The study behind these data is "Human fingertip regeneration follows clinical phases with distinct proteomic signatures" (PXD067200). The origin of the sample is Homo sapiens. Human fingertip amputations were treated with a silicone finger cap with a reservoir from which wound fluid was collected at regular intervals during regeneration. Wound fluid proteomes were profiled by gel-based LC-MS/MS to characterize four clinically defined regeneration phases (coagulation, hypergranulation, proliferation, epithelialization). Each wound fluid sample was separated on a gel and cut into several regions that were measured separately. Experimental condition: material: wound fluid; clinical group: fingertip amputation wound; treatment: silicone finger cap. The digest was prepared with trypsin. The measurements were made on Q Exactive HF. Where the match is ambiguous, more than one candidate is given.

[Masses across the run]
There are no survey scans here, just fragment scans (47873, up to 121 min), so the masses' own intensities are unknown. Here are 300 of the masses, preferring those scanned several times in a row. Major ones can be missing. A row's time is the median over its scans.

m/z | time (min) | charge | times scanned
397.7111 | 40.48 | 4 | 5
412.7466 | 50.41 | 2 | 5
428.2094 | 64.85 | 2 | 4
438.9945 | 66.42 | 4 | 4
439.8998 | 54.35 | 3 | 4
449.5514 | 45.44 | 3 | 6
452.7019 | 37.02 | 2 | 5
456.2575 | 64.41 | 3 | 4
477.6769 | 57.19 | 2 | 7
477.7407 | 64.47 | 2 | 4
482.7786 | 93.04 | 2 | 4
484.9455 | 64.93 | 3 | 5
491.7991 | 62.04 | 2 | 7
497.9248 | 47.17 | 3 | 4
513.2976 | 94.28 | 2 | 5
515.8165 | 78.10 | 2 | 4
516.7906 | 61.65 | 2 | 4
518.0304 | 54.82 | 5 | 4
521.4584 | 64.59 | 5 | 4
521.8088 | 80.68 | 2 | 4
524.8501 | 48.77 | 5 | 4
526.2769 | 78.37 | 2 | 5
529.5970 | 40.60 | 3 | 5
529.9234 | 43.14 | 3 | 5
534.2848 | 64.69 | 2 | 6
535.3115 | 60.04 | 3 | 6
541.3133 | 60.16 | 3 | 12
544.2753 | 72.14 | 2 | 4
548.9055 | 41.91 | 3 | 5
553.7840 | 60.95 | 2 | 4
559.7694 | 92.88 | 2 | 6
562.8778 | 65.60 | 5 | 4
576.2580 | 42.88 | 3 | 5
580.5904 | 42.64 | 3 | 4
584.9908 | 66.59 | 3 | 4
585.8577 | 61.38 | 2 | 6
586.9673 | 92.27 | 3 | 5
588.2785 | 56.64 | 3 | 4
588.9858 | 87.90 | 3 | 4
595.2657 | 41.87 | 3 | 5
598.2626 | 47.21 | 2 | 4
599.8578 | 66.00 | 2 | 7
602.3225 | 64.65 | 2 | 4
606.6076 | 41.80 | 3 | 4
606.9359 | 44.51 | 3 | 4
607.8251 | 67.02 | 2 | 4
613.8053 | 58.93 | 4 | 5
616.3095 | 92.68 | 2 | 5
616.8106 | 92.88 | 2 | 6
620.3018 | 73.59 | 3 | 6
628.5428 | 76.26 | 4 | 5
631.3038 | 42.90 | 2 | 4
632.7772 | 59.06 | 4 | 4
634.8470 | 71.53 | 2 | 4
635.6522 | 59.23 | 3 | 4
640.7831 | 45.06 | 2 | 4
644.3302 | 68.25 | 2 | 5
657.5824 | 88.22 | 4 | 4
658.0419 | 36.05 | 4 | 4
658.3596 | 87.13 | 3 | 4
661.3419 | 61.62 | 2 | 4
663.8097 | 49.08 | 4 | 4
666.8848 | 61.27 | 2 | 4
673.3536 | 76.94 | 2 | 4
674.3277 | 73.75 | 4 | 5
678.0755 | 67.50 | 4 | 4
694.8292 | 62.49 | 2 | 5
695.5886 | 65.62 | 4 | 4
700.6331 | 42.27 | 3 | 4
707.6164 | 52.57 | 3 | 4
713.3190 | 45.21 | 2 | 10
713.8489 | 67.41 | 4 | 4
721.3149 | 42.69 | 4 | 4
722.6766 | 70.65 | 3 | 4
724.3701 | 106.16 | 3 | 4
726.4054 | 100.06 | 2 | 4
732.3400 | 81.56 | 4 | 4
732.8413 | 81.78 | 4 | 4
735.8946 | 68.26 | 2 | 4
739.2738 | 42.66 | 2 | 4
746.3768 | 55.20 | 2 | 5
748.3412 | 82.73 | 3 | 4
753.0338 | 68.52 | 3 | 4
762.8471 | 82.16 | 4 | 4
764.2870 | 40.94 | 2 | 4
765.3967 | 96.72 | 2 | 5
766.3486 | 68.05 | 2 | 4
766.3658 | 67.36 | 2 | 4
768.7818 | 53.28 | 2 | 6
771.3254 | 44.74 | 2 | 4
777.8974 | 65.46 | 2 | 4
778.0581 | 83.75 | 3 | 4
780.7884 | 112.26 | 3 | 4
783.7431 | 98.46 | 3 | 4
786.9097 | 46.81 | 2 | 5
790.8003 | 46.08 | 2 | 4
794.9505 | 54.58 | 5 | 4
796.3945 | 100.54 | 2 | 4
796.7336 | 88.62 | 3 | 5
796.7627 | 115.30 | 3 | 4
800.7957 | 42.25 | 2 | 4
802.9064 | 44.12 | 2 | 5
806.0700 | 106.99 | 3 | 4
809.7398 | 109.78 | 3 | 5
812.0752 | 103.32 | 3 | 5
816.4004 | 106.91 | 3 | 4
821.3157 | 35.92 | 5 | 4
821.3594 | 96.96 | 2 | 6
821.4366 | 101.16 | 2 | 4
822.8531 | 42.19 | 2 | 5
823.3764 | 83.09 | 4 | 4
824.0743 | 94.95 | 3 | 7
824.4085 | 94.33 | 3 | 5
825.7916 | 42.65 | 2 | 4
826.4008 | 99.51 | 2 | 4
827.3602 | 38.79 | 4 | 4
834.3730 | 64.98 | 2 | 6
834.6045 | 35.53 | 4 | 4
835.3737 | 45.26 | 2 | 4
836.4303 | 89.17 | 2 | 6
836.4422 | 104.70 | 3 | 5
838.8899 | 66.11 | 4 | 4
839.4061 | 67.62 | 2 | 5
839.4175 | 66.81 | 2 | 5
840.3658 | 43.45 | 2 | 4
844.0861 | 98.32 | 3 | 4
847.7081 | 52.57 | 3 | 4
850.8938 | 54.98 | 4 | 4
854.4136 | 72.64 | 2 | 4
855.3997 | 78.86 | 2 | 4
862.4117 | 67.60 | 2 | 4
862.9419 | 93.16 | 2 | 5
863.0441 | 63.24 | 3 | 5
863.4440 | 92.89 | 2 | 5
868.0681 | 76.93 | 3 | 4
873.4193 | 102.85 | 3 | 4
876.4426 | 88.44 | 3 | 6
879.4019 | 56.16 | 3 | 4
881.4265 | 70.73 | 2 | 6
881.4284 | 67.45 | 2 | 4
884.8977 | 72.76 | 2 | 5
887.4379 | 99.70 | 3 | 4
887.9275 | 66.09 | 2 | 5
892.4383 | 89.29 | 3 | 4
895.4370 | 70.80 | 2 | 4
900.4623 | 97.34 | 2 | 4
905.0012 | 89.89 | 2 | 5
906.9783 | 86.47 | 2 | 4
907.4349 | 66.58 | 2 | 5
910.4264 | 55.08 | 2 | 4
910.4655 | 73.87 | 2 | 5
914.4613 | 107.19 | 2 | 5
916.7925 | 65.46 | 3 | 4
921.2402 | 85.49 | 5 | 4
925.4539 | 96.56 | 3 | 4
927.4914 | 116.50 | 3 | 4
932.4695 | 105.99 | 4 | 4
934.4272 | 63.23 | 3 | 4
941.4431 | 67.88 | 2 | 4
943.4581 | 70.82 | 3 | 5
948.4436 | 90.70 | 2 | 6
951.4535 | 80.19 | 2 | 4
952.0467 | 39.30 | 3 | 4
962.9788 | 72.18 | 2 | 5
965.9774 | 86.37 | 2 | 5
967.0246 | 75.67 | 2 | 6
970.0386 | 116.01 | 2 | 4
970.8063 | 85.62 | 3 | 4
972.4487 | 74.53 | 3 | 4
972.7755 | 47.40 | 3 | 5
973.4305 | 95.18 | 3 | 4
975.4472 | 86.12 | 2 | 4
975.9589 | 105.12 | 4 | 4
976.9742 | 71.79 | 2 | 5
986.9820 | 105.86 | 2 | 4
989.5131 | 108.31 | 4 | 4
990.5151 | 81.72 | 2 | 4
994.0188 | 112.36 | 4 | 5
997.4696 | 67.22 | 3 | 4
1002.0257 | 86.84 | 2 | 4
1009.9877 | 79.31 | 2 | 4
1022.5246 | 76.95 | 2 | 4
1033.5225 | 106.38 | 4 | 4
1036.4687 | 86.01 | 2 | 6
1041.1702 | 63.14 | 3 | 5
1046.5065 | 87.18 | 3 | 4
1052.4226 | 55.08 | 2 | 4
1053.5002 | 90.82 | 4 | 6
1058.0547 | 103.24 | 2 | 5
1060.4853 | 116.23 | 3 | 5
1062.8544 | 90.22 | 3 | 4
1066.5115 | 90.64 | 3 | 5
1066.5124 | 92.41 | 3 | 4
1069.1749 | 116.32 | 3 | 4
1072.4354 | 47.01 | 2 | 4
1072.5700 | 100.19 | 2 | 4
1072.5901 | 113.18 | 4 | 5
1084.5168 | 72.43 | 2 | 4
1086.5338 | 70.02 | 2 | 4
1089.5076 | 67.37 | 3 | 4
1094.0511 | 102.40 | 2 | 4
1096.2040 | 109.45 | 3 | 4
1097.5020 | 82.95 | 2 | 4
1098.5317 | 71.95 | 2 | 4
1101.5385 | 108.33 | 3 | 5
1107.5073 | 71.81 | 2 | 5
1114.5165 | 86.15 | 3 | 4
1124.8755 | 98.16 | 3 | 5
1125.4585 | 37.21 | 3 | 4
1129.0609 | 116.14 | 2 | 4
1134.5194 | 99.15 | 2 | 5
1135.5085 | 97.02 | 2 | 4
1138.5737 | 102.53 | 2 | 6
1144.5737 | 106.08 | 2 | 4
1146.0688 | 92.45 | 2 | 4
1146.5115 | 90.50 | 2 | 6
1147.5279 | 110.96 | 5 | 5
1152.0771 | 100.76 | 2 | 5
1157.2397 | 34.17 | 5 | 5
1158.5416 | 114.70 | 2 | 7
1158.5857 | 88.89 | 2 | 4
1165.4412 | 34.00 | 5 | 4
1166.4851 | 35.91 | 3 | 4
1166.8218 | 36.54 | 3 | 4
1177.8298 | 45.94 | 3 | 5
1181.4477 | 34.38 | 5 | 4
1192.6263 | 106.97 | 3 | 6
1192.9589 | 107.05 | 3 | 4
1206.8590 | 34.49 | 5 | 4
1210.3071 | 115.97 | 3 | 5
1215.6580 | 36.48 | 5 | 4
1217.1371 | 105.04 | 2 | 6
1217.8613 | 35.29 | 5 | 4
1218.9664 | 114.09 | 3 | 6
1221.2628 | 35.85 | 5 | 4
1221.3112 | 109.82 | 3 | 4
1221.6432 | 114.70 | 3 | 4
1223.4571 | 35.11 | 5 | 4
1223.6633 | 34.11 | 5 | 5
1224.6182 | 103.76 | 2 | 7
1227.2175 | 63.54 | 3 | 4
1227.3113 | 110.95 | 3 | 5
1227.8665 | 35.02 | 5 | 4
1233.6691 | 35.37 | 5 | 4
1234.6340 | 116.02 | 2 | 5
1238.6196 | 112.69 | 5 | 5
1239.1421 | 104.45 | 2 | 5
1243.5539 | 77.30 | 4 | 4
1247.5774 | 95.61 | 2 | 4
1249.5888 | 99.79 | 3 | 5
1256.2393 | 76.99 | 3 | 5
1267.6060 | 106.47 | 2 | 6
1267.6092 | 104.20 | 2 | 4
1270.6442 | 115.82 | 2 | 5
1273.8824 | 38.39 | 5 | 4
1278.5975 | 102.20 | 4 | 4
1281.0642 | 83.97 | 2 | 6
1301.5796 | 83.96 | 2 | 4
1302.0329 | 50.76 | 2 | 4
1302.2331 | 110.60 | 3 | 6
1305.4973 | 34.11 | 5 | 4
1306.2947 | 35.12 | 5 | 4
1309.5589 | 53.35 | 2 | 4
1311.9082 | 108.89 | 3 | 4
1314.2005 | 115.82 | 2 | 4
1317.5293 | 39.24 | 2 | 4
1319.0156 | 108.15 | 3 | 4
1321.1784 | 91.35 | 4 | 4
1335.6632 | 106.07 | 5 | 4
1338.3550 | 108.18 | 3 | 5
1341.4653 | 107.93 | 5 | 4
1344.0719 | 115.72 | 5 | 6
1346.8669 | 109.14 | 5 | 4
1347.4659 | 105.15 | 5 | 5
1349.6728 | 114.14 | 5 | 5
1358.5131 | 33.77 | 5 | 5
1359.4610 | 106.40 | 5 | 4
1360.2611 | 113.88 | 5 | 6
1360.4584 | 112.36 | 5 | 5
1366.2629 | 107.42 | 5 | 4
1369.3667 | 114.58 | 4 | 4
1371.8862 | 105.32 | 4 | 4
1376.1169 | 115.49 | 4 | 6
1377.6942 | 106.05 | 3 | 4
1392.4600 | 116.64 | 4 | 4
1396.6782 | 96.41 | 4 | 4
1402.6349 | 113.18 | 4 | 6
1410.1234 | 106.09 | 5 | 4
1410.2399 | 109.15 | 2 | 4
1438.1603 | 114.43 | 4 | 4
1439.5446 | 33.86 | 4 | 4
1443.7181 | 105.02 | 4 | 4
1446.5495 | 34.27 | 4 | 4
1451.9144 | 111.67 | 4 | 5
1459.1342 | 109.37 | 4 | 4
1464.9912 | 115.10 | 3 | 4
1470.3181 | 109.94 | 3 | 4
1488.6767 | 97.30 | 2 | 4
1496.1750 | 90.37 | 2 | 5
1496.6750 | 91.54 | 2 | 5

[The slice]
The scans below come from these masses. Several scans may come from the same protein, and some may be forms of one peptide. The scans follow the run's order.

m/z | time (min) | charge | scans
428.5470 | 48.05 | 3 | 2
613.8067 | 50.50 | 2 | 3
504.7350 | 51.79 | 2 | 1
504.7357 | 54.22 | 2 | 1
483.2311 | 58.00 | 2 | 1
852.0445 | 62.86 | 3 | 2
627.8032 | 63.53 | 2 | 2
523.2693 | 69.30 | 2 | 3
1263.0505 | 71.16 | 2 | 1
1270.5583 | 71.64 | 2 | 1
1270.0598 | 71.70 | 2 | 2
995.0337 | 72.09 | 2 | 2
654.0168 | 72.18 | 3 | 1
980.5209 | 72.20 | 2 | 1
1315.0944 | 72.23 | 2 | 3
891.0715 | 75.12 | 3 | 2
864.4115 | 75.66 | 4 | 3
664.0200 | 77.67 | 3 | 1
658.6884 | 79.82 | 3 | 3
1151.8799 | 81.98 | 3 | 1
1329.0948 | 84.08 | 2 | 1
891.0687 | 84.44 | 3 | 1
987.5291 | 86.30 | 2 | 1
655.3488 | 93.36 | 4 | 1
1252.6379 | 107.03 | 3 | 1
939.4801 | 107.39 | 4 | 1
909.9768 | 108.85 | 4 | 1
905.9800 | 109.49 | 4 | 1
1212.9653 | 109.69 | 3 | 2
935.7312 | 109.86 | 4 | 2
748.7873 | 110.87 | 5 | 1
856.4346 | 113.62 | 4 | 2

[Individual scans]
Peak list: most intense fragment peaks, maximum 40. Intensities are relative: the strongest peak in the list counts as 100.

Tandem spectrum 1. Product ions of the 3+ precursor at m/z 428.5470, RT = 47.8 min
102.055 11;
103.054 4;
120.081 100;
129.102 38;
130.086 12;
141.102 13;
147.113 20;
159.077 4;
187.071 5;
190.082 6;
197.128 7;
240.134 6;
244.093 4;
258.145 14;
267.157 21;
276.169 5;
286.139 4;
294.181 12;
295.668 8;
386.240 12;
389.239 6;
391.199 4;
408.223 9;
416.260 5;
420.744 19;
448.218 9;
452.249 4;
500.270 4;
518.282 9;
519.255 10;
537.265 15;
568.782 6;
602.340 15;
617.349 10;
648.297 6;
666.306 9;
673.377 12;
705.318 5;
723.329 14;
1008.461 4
Labelled peaks: y(1) 147.113, y(2) 294.181, y(3) 408.223, y(4) 537.265, y(5) 666.306, y(6) 723.329, y(8) 1008.461, y(9)^2+ 568.782, b(2) 276.169, b(3) 448.218, y(1)-H2O 129.102, y(1)-NH3 130.086, y(3)-NH3 391.199, y(4)-H2O 519.255, y(5)-H2O 648.297, y(6)-H2O 705.318, GE-CO internal 159.077, GE internal 187.071, EN internal 244.093, D[Carbamidomethyl]L-CO internal 258.145, D[Carbamidomethyl]L internal 286.139, immonium E 102.055, immonium F 120.081
Shortlist:
- FKD[Carbamidomethyl]LGEENFK	80%
- other	20%
Protein: Albumin (ALB, P02768), if the peptide is right

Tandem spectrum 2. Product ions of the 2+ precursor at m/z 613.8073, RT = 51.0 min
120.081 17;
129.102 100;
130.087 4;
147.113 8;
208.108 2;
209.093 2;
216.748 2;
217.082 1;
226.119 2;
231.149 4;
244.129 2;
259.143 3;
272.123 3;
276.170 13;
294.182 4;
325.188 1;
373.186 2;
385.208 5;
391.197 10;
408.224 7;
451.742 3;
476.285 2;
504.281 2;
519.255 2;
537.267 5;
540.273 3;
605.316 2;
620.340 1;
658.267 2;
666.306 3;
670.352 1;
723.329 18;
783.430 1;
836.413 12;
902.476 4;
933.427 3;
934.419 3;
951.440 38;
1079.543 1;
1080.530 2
Labelled peaks: y(1) 147.113, y(2) 294.182, y(3) 408.224, y(4) 537.267, y(5) 666.306, y(6) 723.329, y(7) 836.413, y(8) 951.440, y(9) 1079.543, y(9)^2+ 540.273, b(2) 276.170, b(3) 391.197, b(4) 504.281, b(8) 933.427, y(1)-H2O 129.102, y(1)-NH3 130.087, y(4)-H2O 519.255, y(8)-NH3 934.419, b(2)-NH3 259.143, b(3)-H2O 373.186, a(4) 476.285, KD internal 244.129, immonium F 120.081
Shortlist:
- FKDLGEENFK	99%
Protein: Albumin (ALB, P02768)

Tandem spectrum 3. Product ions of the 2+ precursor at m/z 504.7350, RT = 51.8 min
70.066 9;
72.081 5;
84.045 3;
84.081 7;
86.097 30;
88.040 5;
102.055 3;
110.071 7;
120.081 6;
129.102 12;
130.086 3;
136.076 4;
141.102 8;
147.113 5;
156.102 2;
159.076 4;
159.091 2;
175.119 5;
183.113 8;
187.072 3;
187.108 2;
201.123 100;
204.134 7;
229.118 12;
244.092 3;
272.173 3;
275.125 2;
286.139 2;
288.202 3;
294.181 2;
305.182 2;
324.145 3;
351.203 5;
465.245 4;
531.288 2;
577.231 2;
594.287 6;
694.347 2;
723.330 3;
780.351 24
Labelled peaks: y(1) 147.113, y(2) 294.181, y(4) 594.287, y(5) 723.330, y(6) 780.351, b(2) 229.118, b(3) 286.139, y(1)-H2O 129.102, y(1)-NH3 130.086, a(1) 88.040, a(2) 201.123, GE-CO internal 159.076, GE internal 187.072, immonium E-H2O 84.045, immonium K-NH3 84.081, immonium L/I 86.097, immonium E 102.055, immonium F 120.081
Shortlist:
- DLGEE[Carbamidomethyl]NFK	25%
- DLGEENFK[Carbamidomethyl]	20%
- other	55%
The site of the modification is ambiguous.
Protein: Albumin (ALB, P02768), if the peptide is right

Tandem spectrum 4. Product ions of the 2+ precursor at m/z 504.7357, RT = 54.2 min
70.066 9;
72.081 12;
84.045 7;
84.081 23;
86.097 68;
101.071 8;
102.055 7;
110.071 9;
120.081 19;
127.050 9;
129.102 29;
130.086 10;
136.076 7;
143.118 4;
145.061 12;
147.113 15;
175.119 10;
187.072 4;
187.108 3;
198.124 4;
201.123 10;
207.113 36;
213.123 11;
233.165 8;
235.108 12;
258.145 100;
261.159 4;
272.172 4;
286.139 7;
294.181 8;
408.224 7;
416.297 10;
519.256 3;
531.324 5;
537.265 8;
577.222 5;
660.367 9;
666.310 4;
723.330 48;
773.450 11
Labelled peaks: y(1) 147.113, y(2) 294.181, y(3) 408.224, y(4) 537.265, y(5) 666.310, y(6) 723.330, b(2) 286.139, y(1)-H2O 129.102, y(1)-NH3 130.086, y(4)-H2O 519.256, a(1) 145.061, a(2) 258.145, GE internal 187.072, immonium E-H2O 84.045, immonium K-NH3 84.081, immonium L/I 86.097, immonium E 102.055, immonium F 120.081
Shortlist:
- D[Carbamidomethyl]LGEENFK	40%
- [Carbamidomethyl]-DLGEENFK	30%
- other	30%
The site of the modification is ambiguous.
Protein: Albumin (ALB, P02768), if the peptide is right

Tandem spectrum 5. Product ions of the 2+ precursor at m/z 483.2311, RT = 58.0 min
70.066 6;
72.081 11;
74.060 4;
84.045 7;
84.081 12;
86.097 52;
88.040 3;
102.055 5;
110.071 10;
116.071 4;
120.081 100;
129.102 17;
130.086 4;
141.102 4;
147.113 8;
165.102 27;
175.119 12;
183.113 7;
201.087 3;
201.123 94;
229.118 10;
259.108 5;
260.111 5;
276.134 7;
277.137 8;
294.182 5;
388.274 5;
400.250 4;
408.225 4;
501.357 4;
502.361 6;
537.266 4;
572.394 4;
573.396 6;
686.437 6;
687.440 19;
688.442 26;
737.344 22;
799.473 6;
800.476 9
Relative to scan 2, this peptide measures about 261.15 Da lighter. Recurring here: scan 2's y(1), y(2), y(3) and y(4).
Labelled peaks: y(1) 147.113, y(2) 294.182, y(3) 408.225, y(4) 537.266, y(6) 737.344, b(2) 229.118, y(1)-H2O 129.102, y(1)-NH3 130.086, a(1) 88.040, a(2) 201.123, GE[Methyl] internal 201.087, immonium E-H2O 84.045, immonium K-NH3 84.081, immonium L/I 86.097, immonium E 102.055, immonium F 120.081
Shortlist:
- DLGE[Methyl]ENFK	70%
- other	30%
Protein: Albumin (ALB, P02768), if the peptide is right

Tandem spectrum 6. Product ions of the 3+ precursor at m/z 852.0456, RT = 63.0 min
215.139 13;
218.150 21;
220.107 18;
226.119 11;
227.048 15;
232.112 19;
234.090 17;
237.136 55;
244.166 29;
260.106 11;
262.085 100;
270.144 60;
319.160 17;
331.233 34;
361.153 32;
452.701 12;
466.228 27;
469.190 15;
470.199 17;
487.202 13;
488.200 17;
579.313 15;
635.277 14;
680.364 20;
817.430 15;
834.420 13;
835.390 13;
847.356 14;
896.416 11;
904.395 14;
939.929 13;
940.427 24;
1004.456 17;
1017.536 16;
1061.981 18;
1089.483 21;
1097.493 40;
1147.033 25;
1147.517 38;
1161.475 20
Labelled peaks: y(3) 319.160, y(4) 466.228, y(5) 579.313, y(6) 680.364, y(7) 817.430, y(9) 1017.536, y(15)^2+ 896.416, y(16)^2+ 939.929, y(17)^2+ 1004.456, y(18)^2+ 1061.981, y(19)^2+ 1097.493, y(20)^2+ 1147.033, b(2) 262.085, b(3) 361.153, a(2) 234.090, TL internal 215.139, C[Carbamidomethyl]V-CO internal 232.112, C[Carbamidomethyl]V internal 260.106, y(16)^2+ iso1 940.427
Shortlist:
- TC[Carbamidomethyl]VADESAENC[Carbamidomethyl]DK[Carbamidomethyl]SLHTLFGDK	35%
- TC[Carbamidomethyl]VADESAENC[Carbamidomethyl]D[Carbamidomethyl]KSLHTLFGDK	20%
- TC[Carbamidomethyl]VADESAE[Carbamidomethyl]NC[Carbamidomethyl]DKSLHTLFGDK	20%
- other	25%
The site of the modification is ambiguous.
Protein: Albumin (ALB, P02768), if the peptide is right

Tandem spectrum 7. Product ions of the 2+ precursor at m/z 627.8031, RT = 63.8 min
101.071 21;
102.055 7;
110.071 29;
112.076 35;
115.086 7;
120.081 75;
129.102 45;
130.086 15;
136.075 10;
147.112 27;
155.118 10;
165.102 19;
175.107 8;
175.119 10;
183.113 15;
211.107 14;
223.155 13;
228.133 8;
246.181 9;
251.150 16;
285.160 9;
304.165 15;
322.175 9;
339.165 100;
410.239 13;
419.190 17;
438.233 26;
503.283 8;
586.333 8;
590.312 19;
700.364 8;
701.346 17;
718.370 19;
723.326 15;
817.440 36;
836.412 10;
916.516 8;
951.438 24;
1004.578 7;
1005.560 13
Labelled peaks: y(1) 147.112, y(6) 723.326, y(7) 836.412, y(8) 951.438, b(2) 304.165, b(3) 419.190, y(1)-H2O 129.102, y(1)-NH3 130.086, immonium E 102.055, immonium F 120.081
Shortlist:
- [Formyl]-FKDLGEENFK	25%
- FK[Formyl]DLGEENFK	15%
- other	60%
The site of the modification is ambiguous.
Protein: Albumin (ALB, P02768), if the peptide is right

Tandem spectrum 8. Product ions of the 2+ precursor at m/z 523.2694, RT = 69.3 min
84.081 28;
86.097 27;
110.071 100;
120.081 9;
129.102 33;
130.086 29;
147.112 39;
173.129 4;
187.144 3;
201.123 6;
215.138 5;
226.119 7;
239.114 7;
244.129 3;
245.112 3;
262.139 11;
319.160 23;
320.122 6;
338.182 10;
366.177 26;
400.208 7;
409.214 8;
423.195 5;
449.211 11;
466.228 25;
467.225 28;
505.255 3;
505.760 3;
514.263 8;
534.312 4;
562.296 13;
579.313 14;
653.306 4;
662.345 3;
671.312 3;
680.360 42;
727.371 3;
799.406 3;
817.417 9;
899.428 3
Labelled peaks: y(1) 147.112, y(2) 262.139, y(3) 319.160, y(4) 466.228, y(5) 579.313, y(6) 680.360, y(7) 817.417, y(7)^2+ 409.214, b(3) 366.177, b(4) 467.225, b(6) 727.371, b(8) 899.428, y(1)-H2O 129.102, y(1)-NH3 130.086, y(2)-H2O 244.129, y(2)-NH3 245.112, y(6)-H2O 662.345, y(7)-H2O 799.406, y(7)-H2O^2+ 400.208, b(4)-H2O 449.211, b(5)-H2O 562.296, a(2) 201.123, a(3) 338.182, precursor-H2O^2+ 514.263, TL-CO internal 187.144, TL internal 215.138, HT internal 239.114, FGD internal 320.122, immonium K-NH3 84.081, immonium L/I 86.097, immonium H 110.071, immonium F 120.081
Shortlist:
- [Formyl]-SLHTLFGDK	80%
- S[Formyl]LHTLFGDK	5%
The site of the modification is ambiguous.
Protein: Albumin (ALB, P02768)

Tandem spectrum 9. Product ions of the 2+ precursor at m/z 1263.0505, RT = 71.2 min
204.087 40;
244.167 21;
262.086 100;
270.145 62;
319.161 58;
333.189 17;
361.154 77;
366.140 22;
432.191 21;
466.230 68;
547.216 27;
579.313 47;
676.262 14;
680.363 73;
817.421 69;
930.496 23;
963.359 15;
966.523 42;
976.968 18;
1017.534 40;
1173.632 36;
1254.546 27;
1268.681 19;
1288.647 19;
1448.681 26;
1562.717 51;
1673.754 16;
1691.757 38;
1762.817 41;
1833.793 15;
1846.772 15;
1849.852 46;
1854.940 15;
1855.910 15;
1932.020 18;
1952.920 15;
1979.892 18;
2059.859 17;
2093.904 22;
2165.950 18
Labelled peaks: y(3) 319.161, y(4) 466.230, y(5) 579.313, y(6) 680.363, y(7) 817.421, y(8) 930.496, y(9) 1017.534, y(10) 1173.632, y(11) 1288.647, y(12) 1448.681, y(13) 1562.717, y(14) 1691.757, y(15) 1762.817, y(16) 1849.852, y(18) 2093.904, b(2) 262.086, b(3) 361.154, b(4) 432.191, b(5) 547.216, b(6) 676.262, b(9) 963.359, b(18) 2059.859, y(14)-H2O 1673.754, precursor-NH3^2+ 1254.546
Shortlist:
- TC[Carbamidomethyl]VADESAENC[Carbamidomethyl]DK[Formyl]SLHTLFGDK	90%
Protein: Albumin (ALB, P02768)

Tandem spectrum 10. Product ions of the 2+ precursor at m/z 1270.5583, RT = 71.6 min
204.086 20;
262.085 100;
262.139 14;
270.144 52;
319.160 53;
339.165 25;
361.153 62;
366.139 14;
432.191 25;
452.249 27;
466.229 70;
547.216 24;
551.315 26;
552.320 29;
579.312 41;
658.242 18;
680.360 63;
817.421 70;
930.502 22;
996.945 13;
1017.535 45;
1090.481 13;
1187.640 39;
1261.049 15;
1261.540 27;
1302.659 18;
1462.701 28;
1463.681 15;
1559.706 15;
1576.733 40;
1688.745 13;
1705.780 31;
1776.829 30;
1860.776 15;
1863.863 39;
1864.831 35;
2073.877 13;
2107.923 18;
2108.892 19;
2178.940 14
Relative to scan 9, this peptide measures about 15.02 Da heavier. Shared peaks include that scan's b(5), y(3), y(4), y(5), y(6), y(7), y(8) and y(9). Shifted by that mass: scan 9's y(12) to 1463.681, y(16) to 1864.831.
Labelled peaks: y(2) 262.139, y(3) 319.160, y(4) 466.229, y(5) 579.312, y(6) 680.360, y(7) 817.421, y(8) 930.502, y(9) 1017.535, y(12) 1463.681, y(16) 1864.831, y(19)^2+ 1090.481, b(2) 262.085, b(3) 361.153, b(4) 432.191, b(5) 547.216, precursor-H2O^2+ 1261.540
Shortlist:
- TC[Carbamidomethyl]VADESAENC[Carbamidomethyl]DK[Carbamyl]SLHTLFGDK	90%
Protein: Albumin (ALB, P02768)

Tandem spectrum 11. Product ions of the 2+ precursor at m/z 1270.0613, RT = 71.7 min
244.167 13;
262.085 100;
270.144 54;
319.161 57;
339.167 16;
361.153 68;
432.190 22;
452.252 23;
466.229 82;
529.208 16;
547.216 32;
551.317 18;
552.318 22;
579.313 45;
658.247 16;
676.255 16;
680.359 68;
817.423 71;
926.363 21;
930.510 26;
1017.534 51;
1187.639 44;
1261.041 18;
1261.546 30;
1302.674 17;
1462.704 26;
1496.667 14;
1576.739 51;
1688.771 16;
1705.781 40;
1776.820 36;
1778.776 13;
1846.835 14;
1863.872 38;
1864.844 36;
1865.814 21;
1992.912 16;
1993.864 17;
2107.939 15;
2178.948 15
Compared with scan 10, this peptide measures about 0.99 Da lighter. Shared peaks include that scan's b(5), y(3), y(4), y(5), y(6), y(7), y(8) and y(9). Shifted by that mass: scan 10's y(12) to 1462.704.
Labelled peaks: y(3) 319.161, y(4) 466.229, y(5) 579.313, y(6) 680.359, y(7) 817.423, y(8) 930.510, y(9) 1017.534, y(10) 1187.639, y(11) 1302.674, y(12) 1462.704, y(13) 1576.739, y(14) 1705.781, y(15) 1776.820, y(17) 1992.912, y(18) 2107.939, y(19) 2178.948, b(2) 262.085, b(3) 361.153, b(4) 432.190, b(5) 547.216, b(6) 676.255, y(14)-NH3 1688.771, y(16)-NH3 1846.835, b(5)-H2O 529.208, b(6)-H2O 658.247, precursor-H2O^2+ 1261.041, precursor-NH3^2+ 1261.546
Shortlist:
- TC[Carbamidomethyl]VADESAENC[Carbamidomethyl]DK[Acetyl]SLHTLFGDK	90%
Protein: Albumin (ALB, P02768)

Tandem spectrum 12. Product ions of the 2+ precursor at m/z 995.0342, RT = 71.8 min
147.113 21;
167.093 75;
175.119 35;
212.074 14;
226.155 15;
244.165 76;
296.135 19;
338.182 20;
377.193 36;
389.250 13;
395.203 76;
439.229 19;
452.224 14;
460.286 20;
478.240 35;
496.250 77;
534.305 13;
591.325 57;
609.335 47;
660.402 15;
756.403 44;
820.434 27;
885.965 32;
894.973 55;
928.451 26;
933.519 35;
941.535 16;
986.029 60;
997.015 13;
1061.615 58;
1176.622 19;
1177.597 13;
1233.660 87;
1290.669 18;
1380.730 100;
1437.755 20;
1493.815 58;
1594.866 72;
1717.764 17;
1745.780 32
Labelled peaks: y(1) 175.119, y(3) 389.250, y(4) 460.286, y(6) 660.402, y(7) 820.434, y(8) 933.519, y(9) 1061.615, y(11) 1233.660, y(12) 1380.730, y(13) 1493.815, y(14) 1594.866, y(15)^2+ 894.973, b(3) 395.203, b(4) 496.250, b(5) 609.335, b(6) 756.403, b(8) 928.451, y(15)-H2O^2+ 885.965, b(3)-H2O 377.193, b(4)-H2O 478.240, b(5)-H2O 591.325, precursor-H2O^2+ 986.029, H[Carbamidomethyl]T internal 296.135
Shortlist:
- SLH[Carbamidomethyl]TLFGDKLC[Carbamidomethyl]TVATLR	60%
- [Carbamidomethyl]-SLHTLFGDKLC[Carbamidomethyl]TVATLR	15%
- other	25%
The site of the modification is ambiguous.
Protein: Albumin (ALB, P02768), if the peptide is right

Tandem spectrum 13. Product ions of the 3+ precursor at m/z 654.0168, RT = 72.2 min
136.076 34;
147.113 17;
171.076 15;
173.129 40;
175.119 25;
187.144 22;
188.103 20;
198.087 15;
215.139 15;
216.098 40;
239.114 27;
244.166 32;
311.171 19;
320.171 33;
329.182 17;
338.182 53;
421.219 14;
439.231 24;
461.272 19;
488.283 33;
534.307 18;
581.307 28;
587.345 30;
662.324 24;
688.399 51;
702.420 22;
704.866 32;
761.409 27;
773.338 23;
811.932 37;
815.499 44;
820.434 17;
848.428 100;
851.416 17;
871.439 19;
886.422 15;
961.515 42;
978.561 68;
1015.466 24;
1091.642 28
Labelled peaks: y(1) 175.119, y(4) 488.283, y(6) 688.399, y(7) 848.428, y(8) 961.515, y(12)^2+ 704.866, y(13)^2+ 761.409, y(14)^2+ 811.932, b(3) 338.182, b(4) 439.231, b(8) 871.439, b(3)-H2O 320.171, b(4)-H2O 421.219, b(5)-H2O 534.307, a(2) 173.129, TL-CO internal 187.144, TL internal 215.139, HT internal 239.114
Shortlist:
- SLHTLFGDKLC[Carbamidomethyl]TVAT[Formyl]LR	85%
- other	15%
Protein: Albumin (ALB, P02768)

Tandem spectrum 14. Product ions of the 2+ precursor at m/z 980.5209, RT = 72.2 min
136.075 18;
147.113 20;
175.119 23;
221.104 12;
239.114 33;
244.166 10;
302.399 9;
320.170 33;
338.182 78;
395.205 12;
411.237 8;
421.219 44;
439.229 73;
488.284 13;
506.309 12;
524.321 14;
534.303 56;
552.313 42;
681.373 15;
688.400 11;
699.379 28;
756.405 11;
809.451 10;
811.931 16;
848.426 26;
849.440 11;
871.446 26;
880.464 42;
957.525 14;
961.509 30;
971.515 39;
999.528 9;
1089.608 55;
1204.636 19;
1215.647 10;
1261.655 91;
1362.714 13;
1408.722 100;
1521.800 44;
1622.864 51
The same neutral mass as scan 13, in a different charge state and at about the same time. The peaks in common include that scan's b(3), b(4), y(1), y(4), y(6), y(7), y(8) and y(14)^2+.
Labelled peaks: y(1) 175.119, y(4) 488.284, y(6) 688.400, y(7) 848.426, y(8) 961.509, y(9) 1089.608, y(10) 1204.636, y(11) 1261.655, y(12) 1408.722, y(13) 1521.800, y(14) 1622.864, y(14)^2+ 811.931, y(15)^2+ 880.464, b(3) 338.182, b(4) 439.229, b(5) 552.313, b(6) 699.379, b(7) 756.405, b(9) 999.528, b(3)-H2O 320.170, b(4)-H2O 421.219, b(5)-H2O 534.303, b(6)-H2O 681.373, a(4) 411.237, a(5) 524.321, precursor-H2O^2+ 971.515, HT-H2O internal 221.104, HT internal 239.114
Shortlist:
- SLHTLFGDKLC[Carbamidomethyl]TVAT[Formyl]LR	85%
- other	15%
Protein: Albumin (ALB, P02768)

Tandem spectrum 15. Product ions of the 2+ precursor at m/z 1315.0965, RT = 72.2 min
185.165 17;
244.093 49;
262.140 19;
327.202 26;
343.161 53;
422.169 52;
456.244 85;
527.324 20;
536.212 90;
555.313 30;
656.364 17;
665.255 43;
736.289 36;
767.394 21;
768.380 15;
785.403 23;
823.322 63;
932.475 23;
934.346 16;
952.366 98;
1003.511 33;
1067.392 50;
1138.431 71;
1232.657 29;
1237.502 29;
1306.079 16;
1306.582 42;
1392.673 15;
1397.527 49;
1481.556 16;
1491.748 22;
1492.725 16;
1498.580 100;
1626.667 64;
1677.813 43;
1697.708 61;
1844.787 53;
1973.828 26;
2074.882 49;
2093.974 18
Labelled peaks: y(2) 262.140, y(3) 422.169, y(4) 536.212, y(5) 665.255, y(6) 736.289, y(7) 823.322, y(8) 952.366, y(9) 1067.392, y(10) 1138.431, y(11) 1237.502, y(12) 1397.527, y(13) 1498.580, y(14) 1626.667, y(15) 1697.708, y(16) 1844.787, y(17) 1973.828, y(18) 2074.882, b(3) 327.202, b(4) 456.244, b(5) 555.313, b(6) 656.364, b(7) 785.403, b(8) 932.475, b(9) 1003.511, b(11) 1232.657, b(12) 1392.673, b(13) 1491.748, b(15) 1677.813, b(19) 2093.974, y(13)-NH3 1481.556, b(7)-H2O 767.394, b(7)-NH3 768.380, a(2) 185.165, precursor-H2O^2+ 1306.079, precursor-NH3^2+ 1306.582, NE internal 244.093, VNE internal 343.161
Shortlist:
- LVNEVTEFAKTC[Carbamidomethyl]VADESAENC[Carbamidomethyl]DK	99%
Protein: Albumin (ALB, P02768)

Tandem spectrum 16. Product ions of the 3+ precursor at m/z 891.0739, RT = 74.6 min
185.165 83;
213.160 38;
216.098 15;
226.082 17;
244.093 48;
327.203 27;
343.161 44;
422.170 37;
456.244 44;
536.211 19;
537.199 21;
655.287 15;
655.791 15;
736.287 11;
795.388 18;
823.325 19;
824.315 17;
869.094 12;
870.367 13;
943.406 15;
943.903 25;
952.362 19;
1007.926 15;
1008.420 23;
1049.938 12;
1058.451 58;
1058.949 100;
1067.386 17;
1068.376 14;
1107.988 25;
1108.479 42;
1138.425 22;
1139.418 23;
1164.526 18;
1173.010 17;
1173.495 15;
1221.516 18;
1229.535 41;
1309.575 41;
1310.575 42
Relative to scan 15, this peptide measures about 42.02 Da heavier. Recurring here: scan 15's b(4), y(3), y(4), y(6), y(7), y(8), y(9) and y(10).
Labelled peaks: y(3) 422.170, y(4) 536.211, y(6) 736.287, y(7) 823.325, y(8) 952.362, y(9) 1067.386, y(10) 1138.425, y(15)^2+ 870.367, y(16)^2+ 943.903, y(17)^2+ 1008.420, y(18)^2+ 1058.949, y(19)^2+ 1108.479, y(20)^2+ 1173.010, b(2) 213.160, b(3) 327.203, b(4) 456.244, y(18)-H2O^2+ 1049.938, y(20)-NH3^2+ 1164.526, y(21)-NH3^2+ 1221.516, a(2) 185.165, NE-CO internal 216.098, NE-H2O internal 226.082, NE internal 244.093, VNE internal 343.161, y(10) iso1 1139.418
Shortlist:
- LVNEVTEFAK[Trimethyl]TC[Carbamidomethyl]VADESAENC[Carbamidomethyl]DK	85%
- other	15%
Protein: Albumin (ALB, P02768)

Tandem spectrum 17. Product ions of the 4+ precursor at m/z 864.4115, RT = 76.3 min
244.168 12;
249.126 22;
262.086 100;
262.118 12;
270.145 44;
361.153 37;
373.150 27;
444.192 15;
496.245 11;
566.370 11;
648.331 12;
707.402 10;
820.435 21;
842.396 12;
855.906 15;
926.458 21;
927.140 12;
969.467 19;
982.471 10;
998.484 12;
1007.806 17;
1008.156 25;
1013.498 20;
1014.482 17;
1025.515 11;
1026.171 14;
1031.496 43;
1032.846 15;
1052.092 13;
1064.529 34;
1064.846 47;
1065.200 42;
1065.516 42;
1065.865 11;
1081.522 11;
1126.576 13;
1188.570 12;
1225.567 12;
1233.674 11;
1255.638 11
Labelled peaks: no ion series assigned
Shortlist: no reliable match

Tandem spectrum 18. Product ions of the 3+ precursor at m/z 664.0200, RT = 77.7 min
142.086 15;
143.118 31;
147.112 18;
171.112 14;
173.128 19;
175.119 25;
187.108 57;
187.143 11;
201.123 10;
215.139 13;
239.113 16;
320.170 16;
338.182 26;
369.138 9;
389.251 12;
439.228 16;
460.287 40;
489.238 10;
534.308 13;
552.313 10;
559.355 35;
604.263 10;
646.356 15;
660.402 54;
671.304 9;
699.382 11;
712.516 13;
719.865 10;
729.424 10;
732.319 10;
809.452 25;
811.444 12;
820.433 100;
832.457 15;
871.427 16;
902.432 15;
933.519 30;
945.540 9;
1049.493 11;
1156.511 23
Against scan 13, the neutral mass is about 30.01 Da heavier. Recurring here: that scan's b(3), b(4), b(8) and y(1). Shifted by that mass, divided by the ion's charge: that scan's y(12)^2+ to 719.865.
Labelled peaks: y(1) 175.119, y(3) 389.251, y(4) 460.287, y(5) 559.355, y(6) 660.402, y(7) 820.433, y(8) 933.519, y(12)^2+ 719.865, b(2) 201.123, b(3) 338.182, b(4) 439.228, b(5) 552.313, b(6) 699.382, b(8) 871.427, b(3)-H2O 320.170, b(5)-H2O 534.308, a(2) 173.128, VA-CO internal 143.118, VA internal 171.112, TL-CO internal 187.143, TL internal 215.139, HT internal 239.113
Shortlist:
- SLHTLFGDK[Carboxymethyl]LC[Carbamidomethyl]TVATLR	75%
- other	25%
Protein: Albumin (ALB, P02768), if the peptide is right

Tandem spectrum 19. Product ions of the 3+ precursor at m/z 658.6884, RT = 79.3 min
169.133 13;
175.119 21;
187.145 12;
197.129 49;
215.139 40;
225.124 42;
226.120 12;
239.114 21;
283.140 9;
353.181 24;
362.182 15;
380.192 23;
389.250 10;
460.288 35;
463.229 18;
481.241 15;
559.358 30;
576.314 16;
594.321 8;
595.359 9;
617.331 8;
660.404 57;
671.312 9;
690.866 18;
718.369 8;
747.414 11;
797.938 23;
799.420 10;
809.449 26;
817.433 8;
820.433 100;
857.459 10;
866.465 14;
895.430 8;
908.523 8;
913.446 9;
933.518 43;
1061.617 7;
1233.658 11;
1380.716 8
Labelled peaks: y(1) 175.119, y(3) 389.250, y(4) 460.288, y(5) 559.358, y(6) 660.404, y(7) 820.433, y(8) 933.518, y(9) 1061.617, y(11) 1233.658, y(11)^2+ 617.331, y(12) 1380.716, y(12)^2+ 690.866, y(13)^2+ 747.414, y(14)^2+ 797.938, y(15)^2+ 866.465, b(3) 380.192, b(4) 481.241, b(5) 594.321, b(8) 913.446, y(15)-H2O^2+ 857.459, b(2)-H2O 225.124, b(3)-H2O 362.182, b(4)-H2O 463.229, b(5)-H2O 576.314, b(8)-H2O 895.430, a(2) 215.139, HT internal 239.114
Shortlist:
- [Acetyl]-SLHTLFGDKLC[Carbamidomethyl]TVATLR	90%
Protein: Albumin (ALB, P02768)

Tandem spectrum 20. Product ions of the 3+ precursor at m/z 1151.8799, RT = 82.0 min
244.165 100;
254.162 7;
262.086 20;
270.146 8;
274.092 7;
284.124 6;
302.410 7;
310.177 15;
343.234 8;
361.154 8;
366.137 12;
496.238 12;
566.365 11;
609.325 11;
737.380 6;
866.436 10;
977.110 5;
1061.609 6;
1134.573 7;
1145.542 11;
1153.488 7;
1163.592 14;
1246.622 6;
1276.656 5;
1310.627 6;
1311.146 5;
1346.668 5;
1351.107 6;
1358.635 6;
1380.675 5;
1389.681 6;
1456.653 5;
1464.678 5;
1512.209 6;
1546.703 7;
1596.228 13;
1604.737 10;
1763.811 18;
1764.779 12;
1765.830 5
Labelled peaks: no ion series assigned
Shortlist: none found

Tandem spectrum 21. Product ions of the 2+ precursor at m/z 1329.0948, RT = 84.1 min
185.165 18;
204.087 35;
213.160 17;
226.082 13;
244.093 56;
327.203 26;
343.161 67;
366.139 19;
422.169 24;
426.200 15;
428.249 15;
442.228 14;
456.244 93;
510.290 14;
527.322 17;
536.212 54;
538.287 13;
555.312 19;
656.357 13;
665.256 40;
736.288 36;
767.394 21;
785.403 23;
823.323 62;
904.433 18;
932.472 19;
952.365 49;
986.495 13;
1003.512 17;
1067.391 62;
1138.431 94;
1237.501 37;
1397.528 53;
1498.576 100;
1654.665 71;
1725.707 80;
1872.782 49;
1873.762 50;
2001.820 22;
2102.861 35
Relative to scan 15, the neutral mass is about 28.00 Da heavier. The peaks in common include scan 15's y(6), y(7), y(8), y(9), y(10), y(11), y(12) and y(13). Moved by the same mass: scan 15's y(14) to 1654.665, y(15) to 1725.707, y(16) to 1872.782, y(17) to 2001.820, y(18) to 2102.861.
Labelled peaks: y(3) 422.169, y(4) 536.212, y(5) 665.256, y(6) 736.288, y(7) 823.323, y(8) 952.365, y(9) 1067.391, y(10) 1138.431, y(11) 1237.501, y(12) 1397.528, y(13) 1498.576, y(14) 1654.665, y(15) 1725.707, y(16) 1872.782, y(17) 2001.820, y(18) 2102.861, b(2) 213.160, b(3) 327.203, b(4) 456.244, b(5) 555.312, b(6) 656.357, b(7) 785.403, b(8) 932.472, b(9) 1003.512, b(5)-NH3 538.287, b(7)-H2O 767.394, a(2) 185.165, a(4) 428.249, a(5) 527.322, NE-H2O internal 226.082, NE internal 244.093, VNE internal 343.161, VNEV internal 442.228
Shortlist:
- LVNEVTEFAK[Formyl]TC[Carbamidomethyl]VADESAENC[Carbamidomethyl]DK	90%
Protein: Albumin (ALB, P02768)

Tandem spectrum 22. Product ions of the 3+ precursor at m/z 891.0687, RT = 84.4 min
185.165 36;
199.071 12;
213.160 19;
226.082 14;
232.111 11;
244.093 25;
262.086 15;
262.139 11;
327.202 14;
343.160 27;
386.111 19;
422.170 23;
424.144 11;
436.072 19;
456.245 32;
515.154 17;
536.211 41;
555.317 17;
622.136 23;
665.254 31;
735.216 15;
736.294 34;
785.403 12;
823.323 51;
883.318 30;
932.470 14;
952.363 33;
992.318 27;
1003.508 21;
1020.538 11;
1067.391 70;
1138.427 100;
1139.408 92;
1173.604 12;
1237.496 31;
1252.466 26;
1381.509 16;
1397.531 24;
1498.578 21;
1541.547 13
Labelled peaks: no ion series assigned
Shortlist: unassigned

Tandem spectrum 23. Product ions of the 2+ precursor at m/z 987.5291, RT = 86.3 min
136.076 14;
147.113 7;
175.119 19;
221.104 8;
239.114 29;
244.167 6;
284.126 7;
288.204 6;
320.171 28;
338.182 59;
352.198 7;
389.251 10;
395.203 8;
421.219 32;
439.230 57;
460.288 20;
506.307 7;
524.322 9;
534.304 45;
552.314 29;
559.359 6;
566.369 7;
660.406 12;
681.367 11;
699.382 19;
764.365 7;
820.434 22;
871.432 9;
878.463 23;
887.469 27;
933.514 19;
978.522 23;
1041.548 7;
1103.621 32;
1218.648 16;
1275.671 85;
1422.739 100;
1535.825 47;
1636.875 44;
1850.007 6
Same neutral mass as scan 19, at another charge, but 7 min later. A modification may sit on another residue here, which would move the fragments between the two sites. The peaks in common include that scan's y(1), y(3), y(4), y(5), y(6), y(7) and y(8).
Labelled peaks: y(1) 175.119, y(2) 288.204, y(3) 389.251, y(4) 460.288, y(5) 559.359, y(6) 660.406, y(7) 820.434, y(8) 933.514, y(9) 1103.621, y(10) 1218.648, y(11) 1275.671, y(12) 1422.739, y(13) 1535.825, y(14) 1636.875, y(15)^2+ 887.469, b(3) 338.182, b(4) 439.230, b(5) 552.314, b(6) 699.382, b(8) 871.432, y(15)-H2O^2+ 878.463, b(3)-H2O 320.171, b(4)-H2O 421.219, b(5)-H2O 534.304, b(6)-H2O 681.367, a(5) 524.322, precursor-H2O^2+ 978.522, HT-H2O internal 221.104, HT internal 239.114, LHT internal 352.198
Shortlist:
- SLHTLFGDK[Acetyl]LC[Carbamidomethyl]TVATLR	90%
Protein: Albumin (ALB, P02768)

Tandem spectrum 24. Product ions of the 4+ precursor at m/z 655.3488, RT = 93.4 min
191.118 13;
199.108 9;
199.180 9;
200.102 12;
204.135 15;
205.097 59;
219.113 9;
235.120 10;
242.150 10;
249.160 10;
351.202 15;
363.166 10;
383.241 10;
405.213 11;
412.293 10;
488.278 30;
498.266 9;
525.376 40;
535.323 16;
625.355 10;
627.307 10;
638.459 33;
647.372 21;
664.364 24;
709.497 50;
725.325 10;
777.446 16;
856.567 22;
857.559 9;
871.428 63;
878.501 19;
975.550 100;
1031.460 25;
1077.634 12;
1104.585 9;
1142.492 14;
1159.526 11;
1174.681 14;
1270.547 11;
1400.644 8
Labelled peaks: y(3) 383.241, y(4) 498.266, y(5) 627.307, y(7) 871.428, y(8) 1031.460, y(9) 1159.526, y(11) 1400.644, b(4) 412.293, b(5) 525.376, b(6) 638.459, b(7) 709.497, b(8) 856.567, y(9)-NH3 1142.492, y(10)-NH3 1270.547, AQY internal 363.166, QYL internal 405.213, PFEDHV internal 725.325
Shortlist:
- KALVLIAFAQYLQQC[Carbamidomethyl]PFEDHVK	99%
Protein: Albumin (ALB, P02768)

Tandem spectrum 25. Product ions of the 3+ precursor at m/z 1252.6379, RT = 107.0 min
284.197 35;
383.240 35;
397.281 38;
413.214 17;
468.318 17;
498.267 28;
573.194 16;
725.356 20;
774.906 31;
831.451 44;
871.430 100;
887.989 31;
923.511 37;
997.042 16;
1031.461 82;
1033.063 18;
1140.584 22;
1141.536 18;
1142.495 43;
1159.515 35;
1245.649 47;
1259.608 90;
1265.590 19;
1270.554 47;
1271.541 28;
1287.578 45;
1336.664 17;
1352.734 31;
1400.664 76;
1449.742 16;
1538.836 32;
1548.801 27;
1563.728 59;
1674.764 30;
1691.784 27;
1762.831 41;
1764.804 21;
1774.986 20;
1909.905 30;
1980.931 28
Labelled peaks: y(3) 383.240, y(4) 498.267, y(7) 871.430, y(8) 1031.461, y(9) 1159.515, y(10) 1287.578, y(11) 1400.664, y(12) 1563.728, y(13) 1691.784, y(14) 1762.831, y(15) 1909.905, y(16) 1980.931, y(21)^2+ 1245.649, b(18)^2+ 1033.063, y(9)-NH3 1142.495, y(10)-NH3 1270.554, y(13)-NH3 1674.764, ALV internal 284.197, ALVL internal 397.281
Shortlist:
- FK[Carboxymethyl]DLGEENFKALVLIAFAQYLQQC[Carbamidomethyl]PFEDHVK	20%
- FKDLGEENFK[Carboxymethyl]ALVLIAFAQYLQQC[Carbamidomethyl]PFEDHVK	15%
- other	65%
The site of the modification is ambiguous.
Protein: Albumin (ALB, P02768), if the peptide is right

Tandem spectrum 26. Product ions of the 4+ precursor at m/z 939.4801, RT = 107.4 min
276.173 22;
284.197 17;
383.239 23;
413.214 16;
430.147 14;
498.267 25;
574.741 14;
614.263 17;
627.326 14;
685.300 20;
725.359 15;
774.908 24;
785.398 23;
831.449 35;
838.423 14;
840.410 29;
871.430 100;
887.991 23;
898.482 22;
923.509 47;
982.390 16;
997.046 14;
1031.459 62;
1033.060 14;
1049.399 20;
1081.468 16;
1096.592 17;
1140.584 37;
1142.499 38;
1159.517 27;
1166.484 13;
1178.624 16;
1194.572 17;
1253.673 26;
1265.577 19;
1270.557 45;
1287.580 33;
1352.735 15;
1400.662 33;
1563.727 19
Labelled peaks: y(3) 383.239, y(4) 498.267, y(7) 871.430, y(8) 1031.459, y(9) 1159.517, y(10) 1287.580, y(11) 1400.662, y(12) 1563.727, b(2) 276.173, b(13)^2+ 774.908, b(14)^2+ 831.449, b(15)^2+ 887.991, b(16)^2+ 923.509, b(17)^2+ 997.046, b(19)^2+ 1096.592, y(9)-NH3 1142.499, y(10)-NH3 1270.557, ALV internal 284.197
Shortlist:
- FKDLGEENFK[Carbamidomethyl]ALVLIAFAQYLQQC[Carbamidomethyl]PFEDHVK	25%
- FKD[Carbamidomethyl]LGEENFKALVLIAFAQYLQQC[Carbamidomethyl]PFEDHVK	15%
- FKDLGE[Carbamidomethyl]ENFKALVLIAFAQYLQQC[Carbamidomethyl]PFEDHVK	15%
- FKDLGEE[Carbamidomethyl]NFKALVLIAFAQYLQQC[Carbamidomethyl]PFEDHVK	15%
- other	30%
The site of the modification is ambiguous.
Protein: Albumin (ALB, P02768), if the peptide is right

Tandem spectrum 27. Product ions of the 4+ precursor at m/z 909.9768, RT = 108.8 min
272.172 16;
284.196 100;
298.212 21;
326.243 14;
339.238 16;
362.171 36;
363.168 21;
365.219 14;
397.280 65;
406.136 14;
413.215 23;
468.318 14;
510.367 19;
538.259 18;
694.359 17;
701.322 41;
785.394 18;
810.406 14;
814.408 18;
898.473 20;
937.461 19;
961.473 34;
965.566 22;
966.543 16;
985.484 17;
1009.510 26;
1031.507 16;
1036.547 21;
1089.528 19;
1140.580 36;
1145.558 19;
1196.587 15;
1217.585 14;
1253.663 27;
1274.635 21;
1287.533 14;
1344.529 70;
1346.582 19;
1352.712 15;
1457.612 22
Labelled peaks: y(3) 365.219, y(8) 937.461, y(17)^2+ 1009.510, y(18)^2+ 1089.528, y(20)^2+ 1217.585, b(3) 284.196, b(4) 397.280, b(5) 510.367, b(29)^3+ 1140.580, LIA internal 298.212, LVL internal 326.243, AQY internal 363.168
Shortlist:
- ALVLIAFAQYLQQC[Carbamidomethyl]PFEDH[Oxidation]VKLVNEVTEFAK	25%
- ALVLIAFAQYLQQC[Carbamidomethyl]P[Oxidation]FEDHVKLVNEVTEFAK	15%
- other	60%
The site of the modification is ambiguous.
Protein: Albumin (ALB, P02768), if the peptide is right

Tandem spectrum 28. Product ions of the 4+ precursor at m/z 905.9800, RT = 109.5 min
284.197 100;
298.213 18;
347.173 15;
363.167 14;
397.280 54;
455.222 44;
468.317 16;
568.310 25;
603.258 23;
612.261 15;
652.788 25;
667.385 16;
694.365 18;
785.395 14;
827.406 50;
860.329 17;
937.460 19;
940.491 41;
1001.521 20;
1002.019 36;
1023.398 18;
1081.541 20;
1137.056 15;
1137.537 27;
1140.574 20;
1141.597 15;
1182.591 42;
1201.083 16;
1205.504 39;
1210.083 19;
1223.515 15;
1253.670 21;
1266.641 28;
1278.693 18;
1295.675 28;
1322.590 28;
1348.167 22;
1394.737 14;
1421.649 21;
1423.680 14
Labelled peaks: y(6) 694.365, y(8) 937.460, y(17)^2+ 1001.521, y(18)^2+ 1081.541, b(3) 284.197, b(4) 397.280, y(19)-NH3^2+ 1137.056, y(20)-NH3^2+ 1201.083, LIA internal 298.213, FAQ internal 347.173, AQY internal 363.167, y(17)^2+ iso1 1002.019
Shortlist:
- ALVLIAFAQYLQQC[Carbamidomethyl]PFEDHVKLVNEVTEFAK	60%
- other	40%
Protein: Albumin (ALB, P02768), if the peptide is right

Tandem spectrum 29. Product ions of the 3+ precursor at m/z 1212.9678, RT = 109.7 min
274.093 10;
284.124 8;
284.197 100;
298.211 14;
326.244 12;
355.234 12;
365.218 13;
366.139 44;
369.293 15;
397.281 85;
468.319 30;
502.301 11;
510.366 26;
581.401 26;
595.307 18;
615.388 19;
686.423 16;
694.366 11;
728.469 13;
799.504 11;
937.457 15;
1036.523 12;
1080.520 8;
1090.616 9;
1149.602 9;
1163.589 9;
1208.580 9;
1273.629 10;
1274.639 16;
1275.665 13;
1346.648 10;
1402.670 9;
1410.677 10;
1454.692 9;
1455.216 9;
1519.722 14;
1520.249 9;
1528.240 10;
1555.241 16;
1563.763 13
Labelled peaks: y(3) 365.218, y(5) 595.307, y(6) 694.366, y(8) 937.457, y(9) 1036.523, y(10) 1149.602, y(24)^2+ 1455.216, b(3) 284.197, b(4) 397.281, b(5) 510.366, b(6) 581.401, b(7) 728.469, b(8) 799.504, b(10) 1090.616, y(18)-H2O^2+ 1080.520, y(20)-H2O^2+ 1208.580, y(22)-H2O^2+ 1346.648, y(23)-H2O^2+ 1410.677, y(25)-H2O^2+ 1519.722, y(25)-NH3^2+ 1520.249, y(26)-H2O^2+ 1555.241, LIA internal 298.211, LVL internal 326.244
Shortlist:
- ALVLIAFAQYLQQC[Carbamidomethyl]PFEDH[Oxidation]VKLVNEVTEFAK	20%
- ALVLIAFAQYLQQC[Carbamidomethyl]P[Oxidation]FEDHVKLVNEVTEFAK	15%
- other	65%
The site of the modification is ambiguous.
Protein: Albumin (ALB, P02768), if the peptide is right

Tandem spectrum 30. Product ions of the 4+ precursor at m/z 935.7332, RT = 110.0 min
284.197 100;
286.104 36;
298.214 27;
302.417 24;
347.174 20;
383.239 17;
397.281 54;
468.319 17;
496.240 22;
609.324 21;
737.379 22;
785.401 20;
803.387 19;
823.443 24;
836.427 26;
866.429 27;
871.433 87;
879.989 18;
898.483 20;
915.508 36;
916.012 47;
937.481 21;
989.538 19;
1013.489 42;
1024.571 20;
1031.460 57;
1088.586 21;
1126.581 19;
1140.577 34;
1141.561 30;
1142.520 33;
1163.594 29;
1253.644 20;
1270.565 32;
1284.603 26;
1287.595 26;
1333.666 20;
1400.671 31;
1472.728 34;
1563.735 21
Labelled peaks: y(3) 383.239, y(7) 871.433, y(8) 1031.460, y(10) 1287.595, y(11) 1400.671, y(12) 1563.735, y(29)^3+ 1141.561, b(16)^2+ 916.012, b(17)^2+ 989.538, y(10)-NH3 1270.565, ALV internal 284.197, LIA internal 298.214, FAQ internal 347.174, ALVL internal 397.281
Shortlist:
- FK[Trimethyl]DLGEENFKALVLIAFAQYLQQC[Carbamidomethyl]PFEDHVK	20%
- FKDLGEENFK[Trimethyl]ALVLIAFAQYLQQC[Carbamidomethyl]PFEDHVK	15%
- other	65%
The site of the modification is ambiguous.
Protein: Albumin (ALB, P02768), if the peptide is right

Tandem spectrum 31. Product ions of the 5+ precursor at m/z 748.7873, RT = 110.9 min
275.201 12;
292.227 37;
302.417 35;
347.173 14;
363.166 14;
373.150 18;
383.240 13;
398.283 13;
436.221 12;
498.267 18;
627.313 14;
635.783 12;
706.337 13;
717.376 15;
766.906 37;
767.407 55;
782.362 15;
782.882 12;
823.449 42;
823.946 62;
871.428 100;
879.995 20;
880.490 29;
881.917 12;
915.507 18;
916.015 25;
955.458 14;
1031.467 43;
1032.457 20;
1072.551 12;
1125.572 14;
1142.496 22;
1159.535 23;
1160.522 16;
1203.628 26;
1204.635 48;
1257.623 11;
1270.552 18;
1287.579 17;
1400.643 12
Labelled peaks: y(3) 383.240, y(4) 498.267, y(5) 627.313, y(7) 871.428, y(7)^2+ 436.221, y(8) 1031.467, y(9) 1159.535, y(10) 1287.579, y(11) 1400.643, y(12)^2+ 782.362, y(14)^2+ 881.917, y(15)^2+ 955.458, b(13)^2+ 767.407, b(14)^2+ 823.946, b(15)^2+ 880.490, b(16)^2+ 916.015, y(9)-NH3 1142.496, y(10)-NH3 1270.552, y(10)-NH3^2+ 635.783, FAQ internal 347.173, AQY internal 363.166
Shortlist:
- FK[Trimethyl]DLGEENFKALVLIAFAQYLQQC[Carbamidomethyl]PFEDHVK	20%
- FKDLGEENFK[Trimethyl]ALVLIAFAQYLQQC[Carbamidomethyl]PFEDHVK	15%
- other	65%
The site of the modification is ambiguous.
Protein: Albumin (ALB, P02768), if the peptide is right

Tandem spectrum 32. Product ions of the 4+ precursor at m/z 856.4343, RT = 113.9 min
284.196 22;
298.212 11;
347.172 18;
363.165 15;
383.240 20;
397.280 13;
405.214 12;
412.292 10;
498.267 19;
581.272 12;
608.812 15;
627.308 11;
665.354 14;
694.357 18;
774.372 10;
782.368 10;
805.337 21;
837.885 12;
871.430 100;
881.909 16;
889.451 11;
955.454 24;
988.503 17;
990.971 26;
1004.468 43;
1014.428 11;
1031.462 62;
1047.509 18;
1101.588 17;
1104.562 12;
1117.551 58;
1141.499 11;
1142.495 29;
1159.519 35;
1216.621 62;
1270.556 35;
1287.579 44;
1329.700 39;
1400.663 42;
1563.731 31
Relative to scan 24, this peptide measures about 804.34 Da heavier. Shared peaks include scan 24's y(3), y(4), y(5), y(7), y(8), y(9) and y(11). Shifted by that mass: scan 24's b(4) to 1216.621 (b(11) here), b(5) to 1329.700 (b(12) here).
Labelled peaks: y(3) 383.240, y(4) 498.267, y(5) 627.308, y(6) 774.372, y(7) 871.430, y(8) 1031.462, y(9) 1159.519, y(10) 1287.579, y(11) 1400.663, y(12) 1563.731, y(12)^2+ 782.368, y(14)^2+ 881.909, y(15)^2+ 955.454, y(16)^2+ 990.971, y(17)^2+ 1047.509, b(7) 805.337, b(9) 1004.468, b(10) 1117.551, b(11) 1216.621, b(11)^2+ 608.812, b(12) 1329.700, b(12)^2+ 665.354, y(8)-NH3 1014.428, y(9)-H2O 1141.499, y(9)-NH3 1142.495, y(10)-NH3 1270.556, y(13)-NH3^2+ 837.885, ALV internal 284.196, LIA internal 298.212, FAQ internal 347.172, AQY internal 363.165, ALVL internal 397.280, QYL internal 405.214, KALV internal 412.292
Shortlist:
- DLGEENFKALVLIAFAQYLQQC[Carbamidomethyl]PFEDHVK	99%
Protein: Albumin (ALB, P02768)

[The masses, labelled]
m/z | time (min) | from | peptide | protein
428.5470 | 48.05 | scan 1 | FKD[Carbamidomethyl]LGEENFK (uncertain) | ALB, if the peptide is right
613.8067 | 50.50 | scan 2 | FKDLGEENFK | ALB
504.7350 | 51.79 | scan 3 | DLGEE[Carbamidomethyl]NFK (only a guess) | ALB, if the peptide is right
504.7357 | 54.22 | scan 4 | D[Carbamidomethyl]LGEENFK (only a guess) | ALB, if the peptide is right
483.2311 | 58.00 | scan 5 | DLGE[Methyl]ENFK (uncertain) | ALB, if the peptide is right
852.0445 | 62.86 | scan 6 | TC[Carbamidomethyl]VADESAENC[Carbamidomethyl]DK[Carbamidomethyl]SLHTLFGDK (only a guess) | ALB, if the peptide is right
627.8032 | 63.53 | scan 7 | [Formyl]-FKDLGEENFK (only a guess) | ALB, if the peptide is right
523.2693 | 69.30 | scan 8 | [Formyl]-SLHTLFGDK (site uncertain) | ALB
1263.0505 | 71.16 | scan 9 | TC[Carbamidomethyl]VADESAENC[Carbamidomethyl]DK[Formyl]SLHTLFGDK | ALB
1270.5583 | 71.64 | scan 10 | TC[Carbamidomethyl]VADESAENC[Carbamidomethyl]DK[Carbamyl]SLHTLFGDK | ALB
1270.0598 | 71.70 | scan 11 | TC[Carbamidomethyl]VADESAENC[Carbamidomethyl]DK[Acetyl]SLHTLFGDK | ALB
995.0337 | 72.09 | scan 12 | SLH[Carbamidomethyl]TLFGDKLC[Carbamidomethyl]TVATLR (uncertain) | ALB, if the peptide is right
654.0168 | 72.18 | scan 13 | SLHTLFGDKLC[Carbamidomethyl]TVAT[Formyl]LR | ALB
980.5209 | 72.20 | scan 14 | SLHTLFGDKLC[Carbamidomethyl]TVAT[Formyl]LR | ALB
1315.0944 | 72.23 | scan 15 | LVNEVTEFAKTC[Carbamidomethyl]VADESAENC[Carbamidomethyl]DK | ALB
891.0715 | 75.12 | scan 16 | LVNEVTEFAK[Trimethyl]TC[Carbamidomethyl]VADESAENC[Carbamidomethyl]DK | ALB
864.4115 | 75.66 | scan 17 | unknown | -
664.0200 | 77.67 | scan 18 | SLHTLFGDK[Carboxymethyl]LC[Carbamidomethyl]TVATLR (uncertain) | ALB, if the peptide is right
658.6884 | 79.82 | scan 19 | [Acetyl]-SLHTLFGDKLC[Carbamidomethyl]TVATLR | ALB
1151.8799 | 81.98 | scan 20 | unknown | -
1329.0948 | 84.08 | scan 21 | LVNEVTEFAK[Formyl]TC[Carbamidomethyl]VADESAENC[Carbamidomethyl]DK | ALB
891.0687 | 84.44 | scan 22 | unknown | -
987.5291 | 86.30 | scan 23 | SLHTLFGDK[Acetyl]LC[Carbamidomethyl]TVATLR | ALB
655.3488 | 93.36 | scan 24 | KALVLIAFAQYLQQC[Carbamidomethyl]PFEDHVK | ALB
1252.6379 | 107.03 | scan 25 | FK[Carboxymethyl]DLGEENFKALVLIAFAQYLQQC[Carbamidomethyl]PFEDHVK (only a guess) | ALB, if the peptide is right
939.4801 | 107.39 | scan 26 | FKDLGEENFK[Carbamidomethyl]ALVLIAFAQYLQQC[Carbamidomethyl]PFEDHVK (only a guess) | ALB, if the peptide is right
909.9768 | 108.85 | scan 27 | ALVLIAFAQYLQQC[Carbamidomethyl]PFEDH[Oxidation]VKLVNEVTEFAK (only a guess) | ALB, if the peptide is right
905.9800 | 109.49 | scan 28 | ALVLIAFAQYLQQC[Carbamidomethyl]PFEDHVKLVNEVTEFAK (uncertain) | ALB, if the peptide is right
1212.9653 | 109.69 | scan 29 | ALVLIAFAQYLQQC[Carbamidomethyl]PFEDH[Oxidation]VKLVNEVTEFAK (only a guess) | ALB, if the peptide is right
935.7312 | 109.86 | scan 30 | FK[Trimethyl]DLGEENFKALVLIAFAQYLQQC[Carbamidomethyl]PFEDHVK (only a guess) | ALB, if the peptide is right
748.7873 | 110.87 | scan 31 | FK[Trimethyl]DLGEENFKALVLIAFAQYLQQC[Carbamidomethyl]PFEDHVK (only a guess) | ALB, if the peptide is right
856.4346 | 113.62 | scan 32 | DLGEENFKALVLIAFAQYLQQC[Carbamidomethyl]PFEDHVK | ALB

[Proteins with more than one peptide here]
- Scans 2, 8, 9, 10, 11, 13, 14, 15, 16, 19, 21, 23, 24 and 32: 7 peptides of Albumin (ALB, P02768). These scans cover residues 35-105 of its 609 residues. Scans 1, 3, 4, 5, 6, 7, 12, 18, 25, 26, 27, 28, 29, 30 and 31 may belong here too.